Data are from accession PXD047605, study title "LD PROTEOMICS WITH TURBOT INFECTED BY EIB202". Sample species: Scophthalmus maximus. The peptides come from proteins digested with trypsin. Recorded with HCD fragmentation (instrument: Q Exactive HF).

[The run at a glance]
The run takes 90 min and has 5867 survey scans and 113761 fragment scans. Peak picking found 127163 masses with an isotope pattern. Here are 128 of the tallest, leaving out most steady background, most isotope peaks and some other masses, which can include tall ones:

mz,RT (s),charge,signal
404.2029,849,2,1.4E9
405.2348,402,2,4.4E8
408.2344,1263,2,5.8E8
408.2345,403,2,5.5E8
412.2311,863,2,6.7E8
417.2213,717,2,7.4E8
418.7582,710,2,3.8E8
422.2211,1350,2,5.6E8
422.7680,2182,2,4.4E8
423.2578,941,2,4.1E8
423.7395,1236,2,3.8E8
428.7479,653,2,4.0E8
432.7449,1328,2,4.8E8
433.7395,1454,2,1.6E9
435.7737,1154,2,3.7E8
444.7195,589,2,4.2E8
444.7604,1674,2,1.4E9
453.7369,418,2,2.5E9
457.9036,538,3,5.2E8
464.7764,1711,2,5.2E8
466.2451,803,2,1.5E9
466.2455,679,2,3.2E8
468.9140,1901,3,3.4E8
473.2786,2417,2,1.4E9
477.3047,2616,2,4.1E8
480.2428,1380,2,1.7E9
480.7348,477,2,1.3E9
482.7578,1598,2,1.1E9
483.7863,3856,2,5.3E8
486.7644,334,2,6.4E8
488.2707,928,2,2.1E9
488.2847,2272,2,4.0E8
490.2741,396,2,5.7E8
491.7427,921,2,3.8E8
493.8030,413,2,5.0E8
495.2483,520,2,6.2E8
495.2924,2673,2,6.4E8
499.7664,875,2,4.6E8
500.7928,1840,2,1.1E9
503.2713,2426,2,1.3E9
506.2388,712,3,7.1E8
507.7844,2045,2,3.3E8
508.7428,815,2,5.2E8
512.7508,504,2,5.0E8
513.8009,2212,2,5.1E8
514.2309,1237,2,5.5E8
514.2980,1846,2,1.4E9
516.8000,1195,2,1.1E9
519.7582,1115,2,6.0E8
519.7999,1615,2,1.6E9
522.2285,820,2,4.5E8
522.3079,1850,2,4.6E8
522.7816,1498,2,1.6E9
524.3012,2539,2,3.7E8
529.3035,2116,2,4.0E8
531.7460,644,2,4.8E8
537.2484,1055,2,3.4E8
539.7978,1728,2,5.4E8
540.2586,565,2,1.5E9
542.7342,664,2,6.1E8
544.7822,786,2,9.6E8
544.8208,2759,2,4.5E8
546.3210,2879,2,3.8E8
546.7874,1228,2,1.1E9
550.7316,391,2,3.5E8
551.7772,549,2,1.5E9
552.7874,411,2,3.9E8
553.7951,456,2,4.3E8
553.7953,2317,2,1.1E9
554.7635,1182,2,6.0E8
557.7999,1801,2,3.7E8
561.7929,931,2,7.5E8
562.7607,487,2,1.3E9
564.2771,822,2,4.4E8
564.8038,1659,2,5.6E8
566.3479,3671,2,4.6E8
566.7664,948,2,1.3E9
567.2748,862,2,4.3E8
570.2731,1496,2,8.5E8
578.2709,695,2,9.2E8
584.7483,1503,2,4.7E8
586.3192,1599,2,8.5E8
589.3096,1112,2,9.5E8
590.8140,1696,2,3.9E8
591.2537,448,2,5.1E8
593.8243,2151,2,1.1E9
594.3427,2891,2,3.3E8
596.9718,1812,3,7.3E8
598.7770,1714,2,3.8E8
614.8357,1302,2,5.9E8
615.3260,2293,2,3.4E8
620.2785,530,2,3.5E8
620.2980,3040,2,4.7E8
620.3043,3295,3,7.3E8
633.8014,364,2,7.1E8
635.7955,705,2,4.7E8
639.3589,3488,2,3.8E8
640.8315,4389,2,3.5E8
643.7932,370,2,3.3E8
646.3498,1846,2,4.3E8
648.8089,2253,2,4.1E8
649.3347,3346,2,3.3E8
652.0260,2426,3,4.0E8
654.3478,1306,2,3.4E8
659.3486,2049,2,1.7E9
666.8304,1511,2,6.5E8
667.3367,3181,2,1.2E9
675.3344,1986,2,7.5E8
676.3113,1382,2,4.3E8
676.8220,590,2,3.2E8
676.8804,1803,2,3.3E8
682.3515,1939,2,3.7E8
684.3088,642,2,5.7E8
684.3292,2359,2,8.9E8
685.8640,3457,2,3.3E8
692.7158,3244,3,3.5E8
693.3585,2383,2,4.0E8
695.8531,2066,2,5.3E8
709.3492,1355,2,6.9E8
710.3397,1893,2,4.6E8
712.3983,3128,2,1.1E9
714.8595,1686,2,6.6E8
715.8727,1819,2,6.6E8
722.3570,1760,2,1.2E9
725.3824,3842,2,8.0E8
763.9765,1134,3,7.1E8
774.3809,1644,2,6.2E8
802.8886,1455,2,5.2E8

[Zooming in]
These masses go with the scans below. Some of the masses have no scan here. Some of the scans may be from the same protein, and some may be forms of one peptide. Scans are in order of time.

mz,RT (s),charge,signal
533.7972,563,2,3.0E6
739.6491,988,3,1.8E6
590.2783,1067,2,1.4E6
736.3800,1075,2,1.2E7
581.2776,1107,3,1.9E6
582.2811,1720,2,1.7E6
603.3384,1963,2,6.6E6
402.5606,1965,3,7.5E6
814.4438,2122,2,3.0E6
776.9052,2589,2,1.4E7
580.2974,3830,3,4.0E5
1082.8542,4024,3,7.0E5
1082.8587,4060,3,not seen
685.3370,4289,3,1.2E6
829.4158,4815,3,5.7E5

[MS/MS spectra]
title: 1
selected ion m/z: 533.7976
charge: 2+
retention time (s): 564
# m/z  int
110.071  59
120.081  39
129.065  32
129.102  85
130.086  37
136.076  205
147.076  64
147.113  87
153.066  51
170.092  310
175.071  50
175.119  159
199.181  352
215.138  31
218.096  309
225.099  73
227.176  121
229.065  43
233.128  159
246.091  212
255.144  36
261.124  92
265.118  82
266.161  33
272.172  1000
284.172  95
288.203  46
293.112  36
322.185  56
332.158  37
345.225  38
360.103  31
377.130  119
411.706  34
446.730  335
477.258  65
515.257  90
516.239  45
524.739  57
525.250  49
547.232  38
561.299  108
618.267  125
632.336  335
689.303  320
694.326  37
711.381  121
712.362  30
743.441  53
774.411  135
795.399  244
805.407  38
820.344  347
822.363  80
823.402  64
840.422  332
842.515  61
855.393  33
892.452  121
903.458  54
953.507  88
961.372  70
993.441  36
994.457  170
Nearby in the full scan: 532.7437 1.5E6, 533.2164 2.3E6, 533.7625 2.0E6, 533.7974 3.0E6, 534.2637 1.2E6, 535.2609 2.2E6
Assignments:
110.071	immonium H
129.102	y1-H2O
130.086	y1-NH3
147.113	y1
199.181	a2
227.176	b2
266.161	y2-H2O
284.172	y2
411.706	y7-H2O++
477.258	y8++
711.381	y6
823.402	y7-NH3
840.422	y7
903.458	b8-NH3
953.507	y8
Top hit: LLENEAIHK (0.99)
From: Apolipoprotein Bb, tandem duplicate 1 (apobb.1, A0A8D3B725)
Probably mixed in: NMMAAC[Carbamidomethyl]DPR/2 at m/z 533.22, with y1 175.119, b2 246.091, y2 272.172, b3 377.130, y4 547.232, y5 618.267, y6 689.303, y7 820.344

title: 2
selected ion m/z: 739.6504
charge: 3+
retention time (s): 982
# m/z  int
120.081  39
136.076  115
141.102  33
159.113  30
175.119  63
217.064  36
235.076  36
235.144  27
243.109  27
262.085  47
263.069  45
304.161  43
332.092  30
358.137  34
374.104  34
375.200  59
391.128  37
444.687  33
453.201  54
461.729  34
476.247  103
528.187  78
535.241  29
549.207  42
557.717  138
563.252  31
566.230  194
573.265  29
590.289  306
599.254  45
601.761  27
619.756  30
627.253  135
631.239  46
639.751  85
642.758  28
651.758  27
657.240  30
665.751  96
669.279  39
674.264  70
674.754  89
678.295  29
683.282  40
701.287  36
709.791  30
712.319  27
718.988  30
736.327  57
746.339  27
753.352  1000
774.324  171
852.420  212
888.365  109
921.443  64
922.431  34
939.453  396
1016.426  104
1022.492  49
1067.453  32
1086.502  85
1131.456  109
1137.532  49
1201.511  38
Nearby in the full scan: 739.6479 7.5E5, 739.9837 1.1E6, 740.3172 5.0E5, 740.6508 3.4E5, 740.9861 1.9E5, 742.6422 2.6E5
Assignments:
120.081	immonium F
136.076	immonium Y
175.119	y1
217.064	int. M[Oxidation]S-H2O
235.076	int. M[Oxidation]S
243.109	int. NQ
262.085	b2
263.069	int. DM[Oxidation]
304.161	y2
358.137	int. NQD
374.104	b3-NH3
375.200	y3
391.128	b3
444.687	b7++
476.247	y4
528.187	b4
557.717	b9-NH3++
566.230	b9++
573.265	y5-NH3
590.289	y5
627.253	b5
631.239	b10-NH3++
639.751	b10++
674.264	b11-H2O++
674.754	b11-NH3++
736.327	y6-NH3
753.352	y6
774.324	b6
852.420	y7
888.365	b7
921.443	y8-H2O
922.431	y8-NH3
939.453	y8
1016.426	b8
1022.492	y9-CH4SO
1067.453	b9-CH4SO
1131.456	b9
1201.511	y10
Top hit: M[Oxidation]NEHVFNQDM[Oxidation]SVYNTAER (0.99)
From: Apolipoprotein Bb, tandem duplicate 1 (apobb.1, A0A8D3B725)

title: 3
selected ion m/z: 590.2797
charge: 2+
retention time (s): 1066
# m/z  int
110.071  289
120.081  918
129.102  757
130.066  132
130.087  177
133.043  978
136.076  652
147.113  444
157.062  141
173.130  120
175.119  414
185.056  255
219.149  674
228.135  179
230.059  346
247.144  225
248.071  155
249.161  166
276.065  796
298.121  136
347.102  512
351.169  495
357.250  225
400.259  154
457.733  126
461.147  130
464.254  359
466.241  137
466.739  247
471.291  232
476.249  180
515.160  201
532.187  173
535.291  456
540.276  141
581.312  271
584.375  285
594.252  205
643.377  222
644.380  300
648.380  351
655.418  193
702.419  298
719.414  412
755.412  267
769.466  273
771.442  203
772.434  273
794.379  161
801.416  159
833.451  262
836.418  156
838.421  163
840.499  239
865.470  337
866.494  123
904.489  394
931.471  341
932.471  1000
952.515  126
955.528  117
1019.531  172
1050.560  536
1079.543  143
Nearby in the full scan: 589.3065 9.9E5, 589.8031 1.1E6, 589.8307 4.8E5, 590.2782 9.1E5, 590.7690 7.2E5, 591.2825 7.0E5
Assignments:
129.102	y1-H2O
130.087	y1-NH3
133.043	a1
147.113	y1
248.071	a2
276.065	b2
347.102	b3
351.169	y3
400.259	y4-CH4SO
461.147	b4
464.254	y4
471.291	y5-CH4SO
515.160	b5-NH3
532.187	b5
535.291	y5
584.375	y6-CH4SO
648.380	y6
655.418	y7-CH4SO
719.414	y7
833.451	y8
840.499	y9-CH4SO
904.489	y9
1019.531	y10
Top hit: C[Carbamidomethyl]DANALALGM[Oxidation]K (0.99)
From: Apolipoprotein Bb, tandem duplicate 1 (apobb.1, A0A8D3B725)

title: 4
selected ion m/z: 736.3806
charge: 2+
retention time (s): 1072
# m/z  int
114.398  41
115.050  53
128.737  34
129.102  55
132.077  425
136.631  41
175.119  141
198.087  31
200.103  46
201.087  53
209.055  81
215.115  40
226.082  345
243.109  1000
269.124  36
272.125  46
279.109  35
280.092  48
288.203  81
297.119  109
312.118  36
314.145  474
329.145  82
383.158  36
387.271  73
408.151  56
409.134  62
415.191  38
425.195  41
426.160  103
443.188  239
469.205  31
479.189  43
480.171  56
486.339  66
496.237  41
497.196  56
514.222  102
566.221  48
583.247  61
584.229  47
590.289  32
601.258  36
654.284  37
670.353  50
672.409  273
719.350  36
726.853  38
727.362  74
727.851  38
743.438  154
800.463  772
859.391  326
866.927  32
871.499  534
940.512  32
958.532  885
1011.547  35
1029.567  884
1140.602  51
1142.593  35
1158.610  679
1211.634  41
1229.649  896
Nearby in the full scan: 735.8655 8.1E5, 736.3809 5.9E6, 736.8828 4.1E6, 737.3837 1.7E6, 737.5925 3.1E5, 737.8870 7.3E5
Assignments:
175.119	y1
200.103	int. QA
201.087	int. AE
215.115	a2
226.082	b2-NH3
243.109	b2
272.125	int. AEA
288.203	y2
297.119	b3-NH3
314.145	b3
329.145	int. QAE
387.271	y3
415.191	a4
426.160	b4-NH3
443.188	b4
486.339	y4
497.196	b5-NH3
514.222	b5
583.247	b6-H2O
584.229	b6-NH3
601.258	b6
654.284	b7-H2O
670.353	y14-H2O++
672.409	y6
743.438	y7
800.463	y8
871.499	y9
940.512	y10-H2O
958.532	y10
1029.567	y11
1140.602	y12-H2O
1158.610	y12
1211.634	y13-H2O
1229.649	y13
Top hit: NQAEASAGAGEVVIR (0.99)
From: Apolipoprotein Bb, tandem duplicate 1 (apobb.1, A0A8D3B725)

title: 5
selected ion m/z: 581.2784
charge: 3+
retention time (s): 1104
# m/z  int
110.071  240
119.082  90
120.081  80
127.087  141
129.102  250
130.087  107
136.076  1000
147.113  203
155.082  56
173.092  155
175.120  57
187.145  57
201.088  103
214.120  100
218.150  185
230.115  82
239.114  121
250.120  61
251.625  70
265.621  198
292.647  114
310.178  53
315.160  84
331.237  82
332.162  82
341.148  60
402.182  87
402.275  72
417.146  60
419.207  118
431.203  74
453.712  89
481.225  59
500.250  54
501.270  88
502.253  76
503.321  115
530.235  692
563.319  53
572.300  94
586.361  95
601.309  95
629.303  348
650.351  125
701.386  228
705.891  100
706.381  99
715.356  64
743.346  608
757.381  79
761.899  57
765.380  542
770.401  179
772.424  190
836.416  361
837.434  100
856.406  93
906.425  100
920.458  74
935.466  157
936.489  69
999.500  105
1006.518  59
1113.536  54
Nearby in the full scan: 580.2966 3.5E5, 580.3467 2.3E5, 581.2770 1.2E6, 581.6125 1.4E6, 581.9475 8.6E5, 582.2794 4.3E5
Assignments:
110.071	immonium H
129.102	y1-H2O
130.087	y1-NH3
136.076	immonium Y
147.113	y1
155.082	int. TA-H2O
173.092	int. TA
214.120	int. VN
218.150	y2
239.114	b2
265.621	b4++
315.160	b5++
331.237	y3
402.182	b3
402.275	y4
453.712	b7++
500.250	y9++
503.321	y5
530.235	b4
586.361	y6-CH4SO
601.309	a5
629.303	b5
650.351	y6
701.386	y7-CH4SO
715.356	a6
743.346	b6
765.380	y7
772.424	y8-CH4SO
836.416	y8
906.425	b7
999.500	y9
1113.536	y10
Top hit: HTYQVNYADM[Oxidation]TALAK (0.99)
From: Apolipoprotein Bb, tandem duplicate 1 (apobb.1, A0A8D3B725)

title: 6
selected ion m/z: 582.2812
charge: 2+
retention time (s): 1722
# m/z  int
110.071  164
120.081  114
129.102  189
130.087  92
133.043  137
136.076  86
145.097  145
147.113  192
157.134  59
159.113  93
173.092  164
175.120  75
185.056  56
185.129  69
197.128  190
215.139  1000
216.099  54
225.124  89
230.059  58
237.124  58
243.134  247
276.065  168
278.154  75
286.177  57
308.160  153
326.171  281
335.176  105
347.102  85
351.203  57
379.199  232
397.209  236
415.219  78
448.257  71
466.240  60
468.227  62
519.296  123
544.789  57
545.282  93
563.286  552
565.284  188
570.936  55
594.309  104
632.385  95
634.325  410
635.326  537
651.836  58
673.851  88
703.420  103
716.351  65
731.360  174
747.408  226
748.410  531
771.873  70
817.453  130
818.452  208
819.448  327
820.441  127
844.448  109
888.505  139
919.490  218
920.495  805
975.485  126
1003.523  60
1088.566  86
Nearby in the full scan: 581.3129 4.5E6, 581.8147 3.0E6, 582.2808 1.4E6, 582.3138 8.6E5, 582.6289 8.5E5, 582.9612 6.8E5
Against scan 3, the neutral mass is about 16.00 Da lighter. Recurring here: scan 3's b2, b3 and y1. Shifted by that mass: scan 3's y3 to 335.176, y4 to 448.257, y5 to 519.296, y6 to 632.385, y7 to 703.420.
Assignments:
129.102	y1-H2O
130.087	y1-NH3
133.043	a1
147.113	y1
276.065	b2
278.154	y2
335.176	y3
347.102	b3
448.257	y4
519.296	y5
632.385	y6
703.420	y7
817.453	y8
888.505	y9
1003.523	y10
Top hit: C[Carbamidomethyl]DANALALGMK (0.90)
From: Apolipoprotein Bb, tandem duplicate 1 (apobb.1, A0A8D3B725)
Probably mixed in: EITALAPSTMK/2 at m/z 581.31, with b2 243.134, y3 379.199, b4 415.219, y5 563.286, y6 634.325, y7 747.408, y9 919.490

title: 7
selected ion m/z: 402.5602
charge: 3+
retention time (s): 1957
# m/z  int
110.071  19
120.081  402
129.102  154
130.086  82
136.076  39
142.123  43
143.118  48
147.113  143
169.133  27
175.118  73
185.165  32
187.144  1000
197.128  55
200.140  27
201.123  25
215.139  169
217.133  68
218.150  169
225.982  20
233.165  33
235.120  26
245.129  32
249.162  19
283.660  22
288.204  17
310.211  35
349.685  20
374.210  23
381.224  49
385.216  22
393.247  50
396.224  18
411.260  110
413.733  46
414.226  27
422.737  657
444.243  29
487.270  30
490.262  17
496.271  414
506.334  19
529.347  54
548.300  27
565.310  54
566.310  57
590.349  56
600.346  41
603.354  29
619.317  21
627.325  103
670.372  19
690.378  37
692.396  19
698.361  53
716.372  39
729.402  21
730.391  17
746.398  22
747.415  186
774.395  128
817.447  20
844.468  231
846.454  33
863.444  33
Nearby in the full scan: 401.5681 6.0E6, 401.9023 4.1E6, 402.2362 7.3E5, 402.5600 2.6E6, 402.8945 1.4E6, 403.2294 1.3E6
Assignments:
120.081	immonium F
129.102	y1-H2O
130.086	y1-NH3
147.113	y1
187.144	a2
197.128	b2-H2O
200.140	y2-H2O
201.123	y2-NH3
215.139	b2
217.133	int. FP-CO
218.150	y2
245.129	int. FP
374.210	y6++
413.733	y7-H2O++
414.226	y7-NH3++
422.737	y7++
444.243	y4
487.270	y8-H2O++
496.271	y8++
548.300	int. FPFR
600.346	y5
627.325	int. PFRPE
698.361	int. PFRPEA
729.402	y6-H2O
730.391	y6-NH3
747.415	y6
844.468	y7
Top hit: TIFPFRPEAK (0.99)
From: Apolipoprotein Bb, tandem duplicate 1 (apobb.1, A0A8D3B725)

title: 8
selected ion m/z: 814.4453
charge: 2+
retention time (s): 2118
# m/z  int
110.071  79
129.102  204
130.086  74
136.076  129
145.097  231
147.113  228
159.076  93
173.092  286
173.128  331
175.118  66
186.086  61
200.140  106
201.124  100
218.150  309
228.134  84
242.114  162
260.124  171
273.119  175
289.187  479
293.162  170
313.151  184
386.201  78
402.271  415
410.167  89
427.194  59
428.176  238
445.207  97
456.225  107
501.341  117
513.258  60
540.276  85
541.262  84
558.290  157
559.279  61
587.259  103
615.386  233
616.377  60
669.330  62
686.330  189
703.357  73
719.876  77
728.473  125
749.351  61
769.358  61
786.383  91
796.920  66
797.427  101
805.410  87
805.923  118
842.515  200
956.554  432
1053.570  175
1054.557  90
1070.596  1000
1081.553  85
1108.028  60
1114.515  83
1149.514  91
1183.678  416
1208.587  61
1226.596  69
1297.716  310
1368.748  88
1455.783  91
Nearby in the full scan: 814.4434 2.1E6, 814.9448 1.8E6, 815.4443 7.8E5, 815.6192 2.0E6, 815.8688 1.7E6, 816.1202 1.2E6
Assignments:
129.102	y1-H2O
130.086	y1-NH3
145.097	a2
147.113	y1
159.076	int. AS
173.092	b2
186.086	int. AN
200.140	y2-H2O
201.124	y2-NH3
218.150	y2
228.134	int. NL
242.114	b3-H2O
260.124	b3
273.119	int. SAN
289.187	y3
313.151	b4-H2O
386.201	int. SANL
402.271	y4
427.194	b5-H2O
428.176	b5-NH3
445.207	b5
501.341	y5
540.276	b6-H2O
541.262	b6-NH3
558.290	b6
615.386	y6
728.473	y7
769.358	b8-NH3
786.383	b8
805.923	precursor-NH3++
842.515	y8
956.554	y9
1053.570	y10-NH3
1070.596	y10
1183.678	y11
1297.716	y12
1368.748	y13
1455.783	y14
Top hit: TASANLNNNLNVLAAK (0.99)
From: Apolipoprotein Bb, tandem duplicate 1 (apobb.1, A0A8D3B725)

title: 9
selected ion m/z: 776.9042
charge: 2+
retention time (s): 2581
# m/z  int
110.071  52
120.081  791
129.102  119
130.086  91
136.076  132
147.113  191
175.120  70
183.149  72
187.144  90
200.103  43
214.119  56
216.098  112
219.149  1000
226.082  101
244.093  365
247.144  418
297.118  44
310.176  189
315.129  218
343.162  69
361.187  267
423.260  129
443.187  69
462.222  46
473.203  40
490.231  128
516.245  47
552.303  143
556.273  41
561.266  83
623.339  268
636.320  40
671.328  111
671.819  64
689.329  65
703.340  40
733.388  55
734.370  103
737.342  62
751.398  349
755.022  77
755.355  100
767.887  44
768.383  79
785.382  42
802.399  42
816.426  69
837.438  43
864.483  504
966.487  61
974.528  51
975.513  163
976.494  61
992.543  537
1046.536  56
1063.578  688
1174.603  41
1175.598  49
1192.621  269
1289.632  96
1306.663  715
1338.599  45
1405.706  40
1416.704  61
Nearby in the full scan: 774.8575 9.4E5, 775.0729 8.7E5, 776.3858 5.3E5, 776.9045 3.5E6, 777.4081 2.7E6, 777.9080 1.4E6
Assignments:
120.081	immonium F
129.102	y1-H2O
130.086	y1-NH3
136.076	immonium Y
147.113	y1
200.103	int. AQ
214.119	int. VN
216.098	int. NE-CO
219.149	a2
226.082	int. NE-H2O
244.093	int. NE
247.144	b2
297.118	int. NEA-H2O
310.176	y2
315.129	int. NEA
343.162	int. VNE
361.187	b3
423.260	y3
443.187	int. NEAQ
473.203	b4-NH3
490.231	b4
552.303	y4
561.266	b5
623.339	y5
689.329	b6
733.388	y6-H2O
734.370	y6-NH3
751.398	y6
785.382	b7-NH3
864.483	y7
974.528	y8-H2O
975.513	y8-NH3
992.543	y8
1063.578	y9
1174.603	y10-H2O
1175.598	y10-NH3
1192.621	y10
1289.632	y11-NH3
1306.663	y11
Top hit: FVNEAQLQAELYK (0.99)
From: Apolipoprotein Bb, tandem duplicate 1 (apobb.1, A0A8D3B725)

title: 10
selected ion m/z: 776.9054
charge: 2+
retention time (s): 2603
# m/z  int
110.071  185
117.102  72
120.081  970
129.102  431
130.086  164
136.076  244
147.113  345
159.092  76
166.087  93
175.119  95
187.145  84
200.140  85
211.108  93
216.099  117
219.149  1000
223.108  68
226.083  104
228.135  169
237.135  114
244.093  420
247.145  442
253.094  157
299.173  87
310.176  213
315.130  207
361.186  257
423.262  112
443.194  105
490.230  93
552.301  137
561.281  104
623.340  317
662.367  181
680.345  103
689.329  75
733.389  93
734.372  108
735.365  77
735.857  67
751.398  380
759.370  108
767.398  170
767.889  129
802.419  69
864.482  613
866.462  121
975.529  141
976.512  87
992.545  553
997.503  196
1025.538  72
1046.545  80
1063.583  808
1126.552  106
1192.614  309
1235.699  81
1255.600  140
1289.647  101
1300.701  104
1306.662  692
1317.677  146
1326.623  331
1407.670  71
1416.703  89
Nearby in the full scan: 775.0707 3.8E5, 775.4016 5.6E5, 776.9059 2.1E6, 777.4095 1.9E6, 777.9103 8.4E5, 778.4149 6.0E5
The same precursor as scan 9 and at about the same time. The peaks in common include scan 9's y4, y5, y6, y7, y8, y9, y10 and y11.
Assignments:
120.081	immonium F
129.102	y1-H2O
130.086	y1-NH3
136.076	immonium Y
147.113	y1
216.099	int. NE-CO
219.149	a2
226.083	int. NE-H2O
244.093	int. NE
247.145	b2
310.176	y2
315.130	int. NEA
361.186	b3
423.262	y3
490.230	b4
552.301	y4
623.340	y5
689.329	b6
733.389	y6-H2O
734.372	y6-NH3
751.398	y6
767.889	precursor-H2O++
802.419	b7
864.482	y7
975.529	y8-NH3
992.545	y8
1046.545	y9-NH3
1063.583	y9
1192.614	y10
1289.647	y11-NH3
1306.662	y11
Top hit: FVNEAQLQAELYK (0.99)
From: Apolipoprotein Bb, tandem duplicate 1 (apobb.1, A0A8D3B725)

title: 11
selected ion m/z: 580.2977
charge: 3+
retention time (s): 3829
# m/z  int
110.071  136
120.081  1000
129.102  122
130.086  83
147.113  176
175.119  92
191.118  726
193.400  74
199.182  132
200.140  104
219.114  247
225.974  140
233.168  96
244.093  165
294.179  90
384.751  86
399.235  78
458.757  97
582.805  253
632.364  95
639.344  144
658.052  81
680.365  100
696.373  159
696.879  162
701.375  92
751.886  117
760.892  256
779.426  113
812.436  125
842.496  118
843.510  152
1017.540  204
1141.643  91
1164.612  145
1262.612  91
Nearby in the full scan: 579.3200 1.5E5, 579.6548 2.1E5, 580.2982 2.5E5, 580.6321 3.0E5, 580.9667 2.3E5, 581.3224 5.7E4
Assignments:
110.071	immonium H
120.081	immonium F
129.102	y1-H2O
130.086	y1-NH3
147.113	y1
191.118	a2
219.114	b2
244.093	int. EN
294.179	y2
458.757	y8++
582.805	y10++
639.344	y11++
680.365	y6
696.373	y12++
696.879	y12++ isotope
751.886	y13-H2O++
760.892	y13++
779.426	y7
1017.540	y9
1164.612	y10
Top hit: AFENIFTHVGELSFK (0.99)
From: Apolipoprotein Bb, tandem duplicate 1 (apobb.1, A0A8D3B725)

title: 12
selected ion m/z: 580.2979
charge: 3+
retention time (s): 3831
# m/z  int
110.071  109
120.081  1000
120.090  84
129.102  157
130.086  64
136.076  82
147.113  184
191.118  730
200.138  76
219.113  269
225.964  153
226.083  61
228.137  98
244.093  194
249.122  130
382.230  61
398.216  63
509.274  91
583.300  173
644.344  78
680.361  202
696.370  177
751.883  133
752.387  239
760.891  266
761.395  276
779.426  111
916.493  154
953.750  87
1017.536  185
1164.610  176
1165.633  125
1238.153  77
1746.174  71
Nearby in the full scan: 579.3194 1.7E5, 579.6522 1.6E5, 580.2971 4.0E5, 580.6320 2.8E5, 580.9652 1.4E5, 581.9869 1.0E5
Same precursor as scan 11 and at about the same time. Shared peaks include scan 11's b2, y1, y6, y7, y9, y10, y12++ and y13++.
Assignments:
110.071	immonium H
120.081	immonium F
129.102	y1-H2O
130.086	y1-NH3
147.113	y1
191.118	a2
219.113	b2
226.083	int. EN-H2O
244.093	int. EN
249.122	int. FT
509.274	y9++
680.361	y6
696.370	y12++
751.883	y13-H2O++
752.387	y13-H2O++ isotope
760.891	y13++
761.395	y13++ isotope
779.426	y7
916.493	y8
1017.536	y9
1164.610	y10
Top hit: AFENIFTHVGELSFK (0.99)
From: Apolipoprotein Bb, tandem duplicate 1 (apobb.1, A0A8D3B725)

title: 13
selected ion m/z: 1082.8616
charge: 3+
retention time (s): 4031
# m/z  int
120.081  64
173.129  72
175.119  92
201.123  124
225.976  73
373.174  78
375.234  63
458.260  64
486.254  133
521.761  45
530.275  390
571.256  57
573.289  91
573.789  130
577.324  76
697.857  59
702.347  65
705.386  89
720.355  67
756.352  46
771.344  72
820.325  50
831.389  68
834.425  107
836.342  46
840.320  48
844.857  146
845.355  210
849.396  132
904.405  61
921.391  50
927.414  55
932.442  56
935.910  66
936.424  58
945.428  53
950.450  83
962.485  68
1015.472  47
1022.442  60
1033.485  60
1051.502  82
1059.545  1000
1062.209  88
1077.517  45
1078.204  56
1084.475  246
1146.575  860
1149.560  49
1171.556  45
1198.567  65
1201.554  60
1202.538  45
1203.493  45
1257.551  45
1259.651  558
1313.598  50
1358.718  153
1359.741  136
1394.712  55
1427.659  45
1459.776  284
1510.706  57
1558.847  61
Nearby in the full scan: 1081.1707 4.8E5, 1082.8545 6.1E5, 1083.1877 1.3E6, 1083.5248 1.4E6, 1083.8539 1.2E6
Assignments:
120.081	immonium F
175.119	y1
201.123	a2
373.174	b4
375.234	y3
458.260	a5
486.254	b5
521.761	y9-NH3++
530.275	y9++
573.289	b6
573.789	y10++
577.324	y5
702.347	b7-H2O
705.386	y6
720.355	b7
831.389	b8-H2O
834.425	y7
849.396	b8
932.442	b9-H2O
950.450	b9
962.485	y8
1033.485	b10-H2O
1051.502	b10
1059.545	y9
1146.575	y10
1198.567	b11
1259.651	y11
1313.598	b12
1358.718	y12
1427.659	b13
1459.776	y13
1558.847	y14
Top hit: LDSGLSFETTFDNNM[Oxidation]VTVLSPQEQTTSLR (0.90)
From: Apolipoprotein Bb, tandem duplicate 1 (apobb.1, A0A8D3B725)

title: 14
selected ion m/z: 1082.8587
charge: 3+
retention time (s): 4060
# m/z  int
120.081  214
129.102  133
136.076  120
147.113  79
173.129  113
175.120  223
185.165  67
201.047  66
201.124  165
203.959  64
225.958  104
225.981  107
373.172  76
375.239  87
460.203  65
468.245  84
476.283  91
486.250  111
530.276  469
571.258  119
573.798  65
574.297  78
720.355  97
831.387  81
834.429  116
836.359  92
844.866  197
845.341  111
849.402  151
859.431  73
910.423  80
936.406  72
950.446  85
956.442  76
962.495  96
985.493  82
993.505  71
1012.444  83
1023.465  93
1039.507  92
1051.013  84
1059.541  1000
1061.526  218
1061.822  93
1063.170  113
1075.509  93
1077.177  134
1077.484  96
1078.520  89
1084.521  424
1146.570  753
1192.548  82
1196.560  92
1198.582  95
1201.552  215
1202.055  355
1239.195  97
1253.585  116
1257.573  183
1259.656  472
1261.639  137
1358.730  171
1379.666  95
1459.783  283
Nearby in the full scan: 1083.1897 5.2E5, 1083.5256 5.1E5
The same precursor as scan 13 and at about the same time. Shared peaks include scan 13's y8, y9, y9++, y10, y10++, y11, y12 and y13.
Assignments:
120.081	immonium F
175.120	y1
201.124	a2
373.172	b4
375.239	y3
460.203	int. EQTT
468.245	b5-H2O
476.283	y4
486.250	b5
530.276	y9++
573.798	y10++
574.297	y10++ isotope
720.355	b7
831.387	b8-H2O
834.429	y7
849.402	b8
950.446	b9
962.495	y8
1059.541	y9
1061.526	precursor-CH4SO+++
1077.177	precursor-NH3+++
1146.570	y10
1198.582	b11
1259.656	y11
1358.730	y12
1459.783	y13
Top hit: LDSGLSFETTFDNNM[Oxidation]VTVLSPQEQTTSLR (0.99)
From: Apolipoprotein Bb, tandem duplicate 1 (apobb.1, A0A8D3B725)

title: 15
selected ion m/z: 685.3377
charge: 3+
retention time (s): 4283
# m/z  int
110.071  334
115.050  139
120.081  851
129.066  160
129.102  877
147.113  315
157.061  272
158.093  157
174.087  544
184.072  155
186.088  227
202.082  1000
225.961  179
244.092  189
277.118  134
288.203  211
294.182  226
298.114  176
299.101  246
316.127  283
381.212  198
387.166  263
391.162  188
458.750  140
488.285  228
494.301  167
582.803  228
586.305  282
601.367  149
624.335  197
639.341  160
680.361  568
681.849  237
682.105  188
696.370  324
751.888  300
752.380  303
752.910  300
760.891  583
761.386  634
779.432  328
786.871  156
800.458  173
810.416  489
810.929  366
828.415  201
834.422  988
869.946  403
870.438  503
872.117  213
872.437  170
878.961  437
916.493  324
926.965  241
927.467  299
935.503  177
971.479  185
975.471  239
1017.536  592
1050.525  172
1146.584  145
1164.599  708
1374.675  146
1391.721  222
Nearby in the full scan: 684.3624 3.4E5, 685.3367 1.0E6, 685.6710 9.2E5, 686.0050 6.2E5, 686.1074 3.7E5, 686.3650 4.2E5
Relative to scan 12, this peptide measures about 315.12 Da heavier. Shared peaks include scan 12's y1, y6, y7, y8, y9, y10, y12++ and y13++.
Assignments:
110.071	immonium H
120.081	immonium F
129.102	y1-H2O
147.113	y1
158.093	int. NA-CO
174.087	a2
184.072	b2-H2O
186.088	int. NA
202.082	b2
244.092	int. EN
277.118	int. FE
294.182	y2
298.114	b3-H2O
299.101	b3-NH3
316.127	b3
381.212	y3
387.166	b4
391.162	int. FEN
458.750	y8++
494.301	y4
582.803	y10++
639.341	y11++
680.361	y6
696.370	y12++
751.888	y13-H2O++
752.380	y13-NH3++
760.891	y13++
761.386	y13++ isotope
779.432	y7
834.422	y14++
869.946	y15++
916.493	y8
926.965	y16++
927.467	y16++ isotope
1017.536	y9
1146.584	y10-H2O
1164.599	y10
1391.721	y12
Top hit: NSNAFENIFTHVGELSFK (0.99)
From: Apolipoprotein Bb, tandem duplicate 1 (apobb.1, A0A8D3B725)

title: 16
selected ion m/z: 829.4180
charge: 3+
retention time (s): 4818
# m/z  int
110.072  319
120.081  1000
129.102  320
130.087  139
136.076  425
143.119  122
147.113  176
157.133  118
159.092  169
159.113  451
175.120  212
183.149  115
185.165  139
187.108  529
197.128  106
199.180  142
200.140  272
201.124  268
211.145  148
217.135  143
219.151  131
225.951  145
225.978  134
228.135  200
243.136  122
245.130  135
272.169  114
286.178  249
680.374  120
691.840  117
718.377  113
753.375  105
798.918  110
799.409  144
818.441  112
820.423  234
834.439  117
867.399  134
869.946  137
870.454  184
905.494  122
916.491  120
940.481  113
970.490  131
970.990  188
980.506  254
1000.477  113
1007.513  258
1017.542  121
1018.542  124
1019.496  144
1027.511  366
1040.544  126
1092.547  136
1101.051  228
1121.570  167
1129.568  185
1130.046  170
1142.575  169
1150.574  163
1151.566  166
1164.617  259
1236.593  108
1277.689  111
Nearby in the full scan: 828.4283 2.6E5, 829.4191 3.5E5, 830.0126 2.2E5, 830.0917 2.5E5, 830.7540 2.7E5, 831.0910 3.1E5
Against scan 15, the neutral mass is about 432.24 Da heavier. Shared peaks include scan 15's y1, y6, y8, y9, y10, y14++ and y15++.
Assignments:
110.072	immonium H
120.081	immonium F
129.102	y1-H2O
130.087	y1-NH3
147.113	y1
159.113	a2
187.108	b2
286.178	b3
680.374	y6
834.439	y14++
869.946	y15++
870.454	y15++ isotope
916.491	y8
970.490	y17++
970.990	y17++ isotope
1017.542	y9
1018.542	y9 isotope
1027.511	y18++
1092.547	y19-NH3++
1101.051	y19++
1150.574	y20++
1164.617	y10
1277.689	y11
Top hit: SVVFNSNAFENIFTHVGELSFK (0.99)
From: Apolipoprotein Bb, tandem duplicate 1 (apobb.1, A0A8D3B725)

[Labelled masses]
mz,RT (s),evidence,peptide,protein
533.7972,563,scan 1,LLENEAIHK,apobb.1
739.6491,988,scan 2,M[Oxidation]NEHVFNQDM[Oxidation]SVYNTAER,apobb.1
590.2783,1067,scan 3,C[Carbamidomethyl]DANALALGM[Oxidation]K,apobb.1
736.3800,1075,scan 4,NQAEASAGAGEVVIR,apobb.1
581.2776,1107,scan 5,HTYQVNYADM[Oxidation]TALAK,apobb.1
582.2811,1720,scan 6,C[Carbamidomethyl]DANALALGMK,apobb.1
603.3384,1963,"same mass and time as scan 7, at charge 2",TIFPFRPEAK,apobb.1
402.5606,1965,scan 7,TIFPFRPEAK,apobb.1
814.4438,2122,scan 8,TASANLNNNLNVLAAK,apobb.1
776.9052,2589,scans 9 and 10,FVNEAQLQAELYK,apobb.1
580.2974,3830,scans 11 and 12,AFENIFTHVGELSFK,apobb.1
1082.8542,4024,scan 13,LDSGLSFETTFDNNM[Oxidation]VTVLSPQEQTTSLR,apobb.1
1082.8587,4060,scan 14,LDSGLSFETTFDNNM[Oxidation]VTVLSPQEQTTSLR,apobb.1
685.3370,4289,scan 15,NSNAFENIFTHVGELSFK,apobb.1
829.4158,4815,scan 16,SVVFNSNAFENIFTHVGELSFK,apobb.1

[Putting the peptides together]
- Scans 1, 2, 3, 4, 5, 6, 7, 8, 9, 10, 11, 12, 13, 14, 15 and 16: 12 peptides of Apolipoprotein Bb, tandem duplicate 1 (apobb.1, A0A8D3B725). These scans cover residues 1457-1466, 1494-1515, 1523-1533, 1536-1550, 1585-1593, 1686-1714, 1732-1746, 1848-1876 and 1881-1898 of its 3807 residues.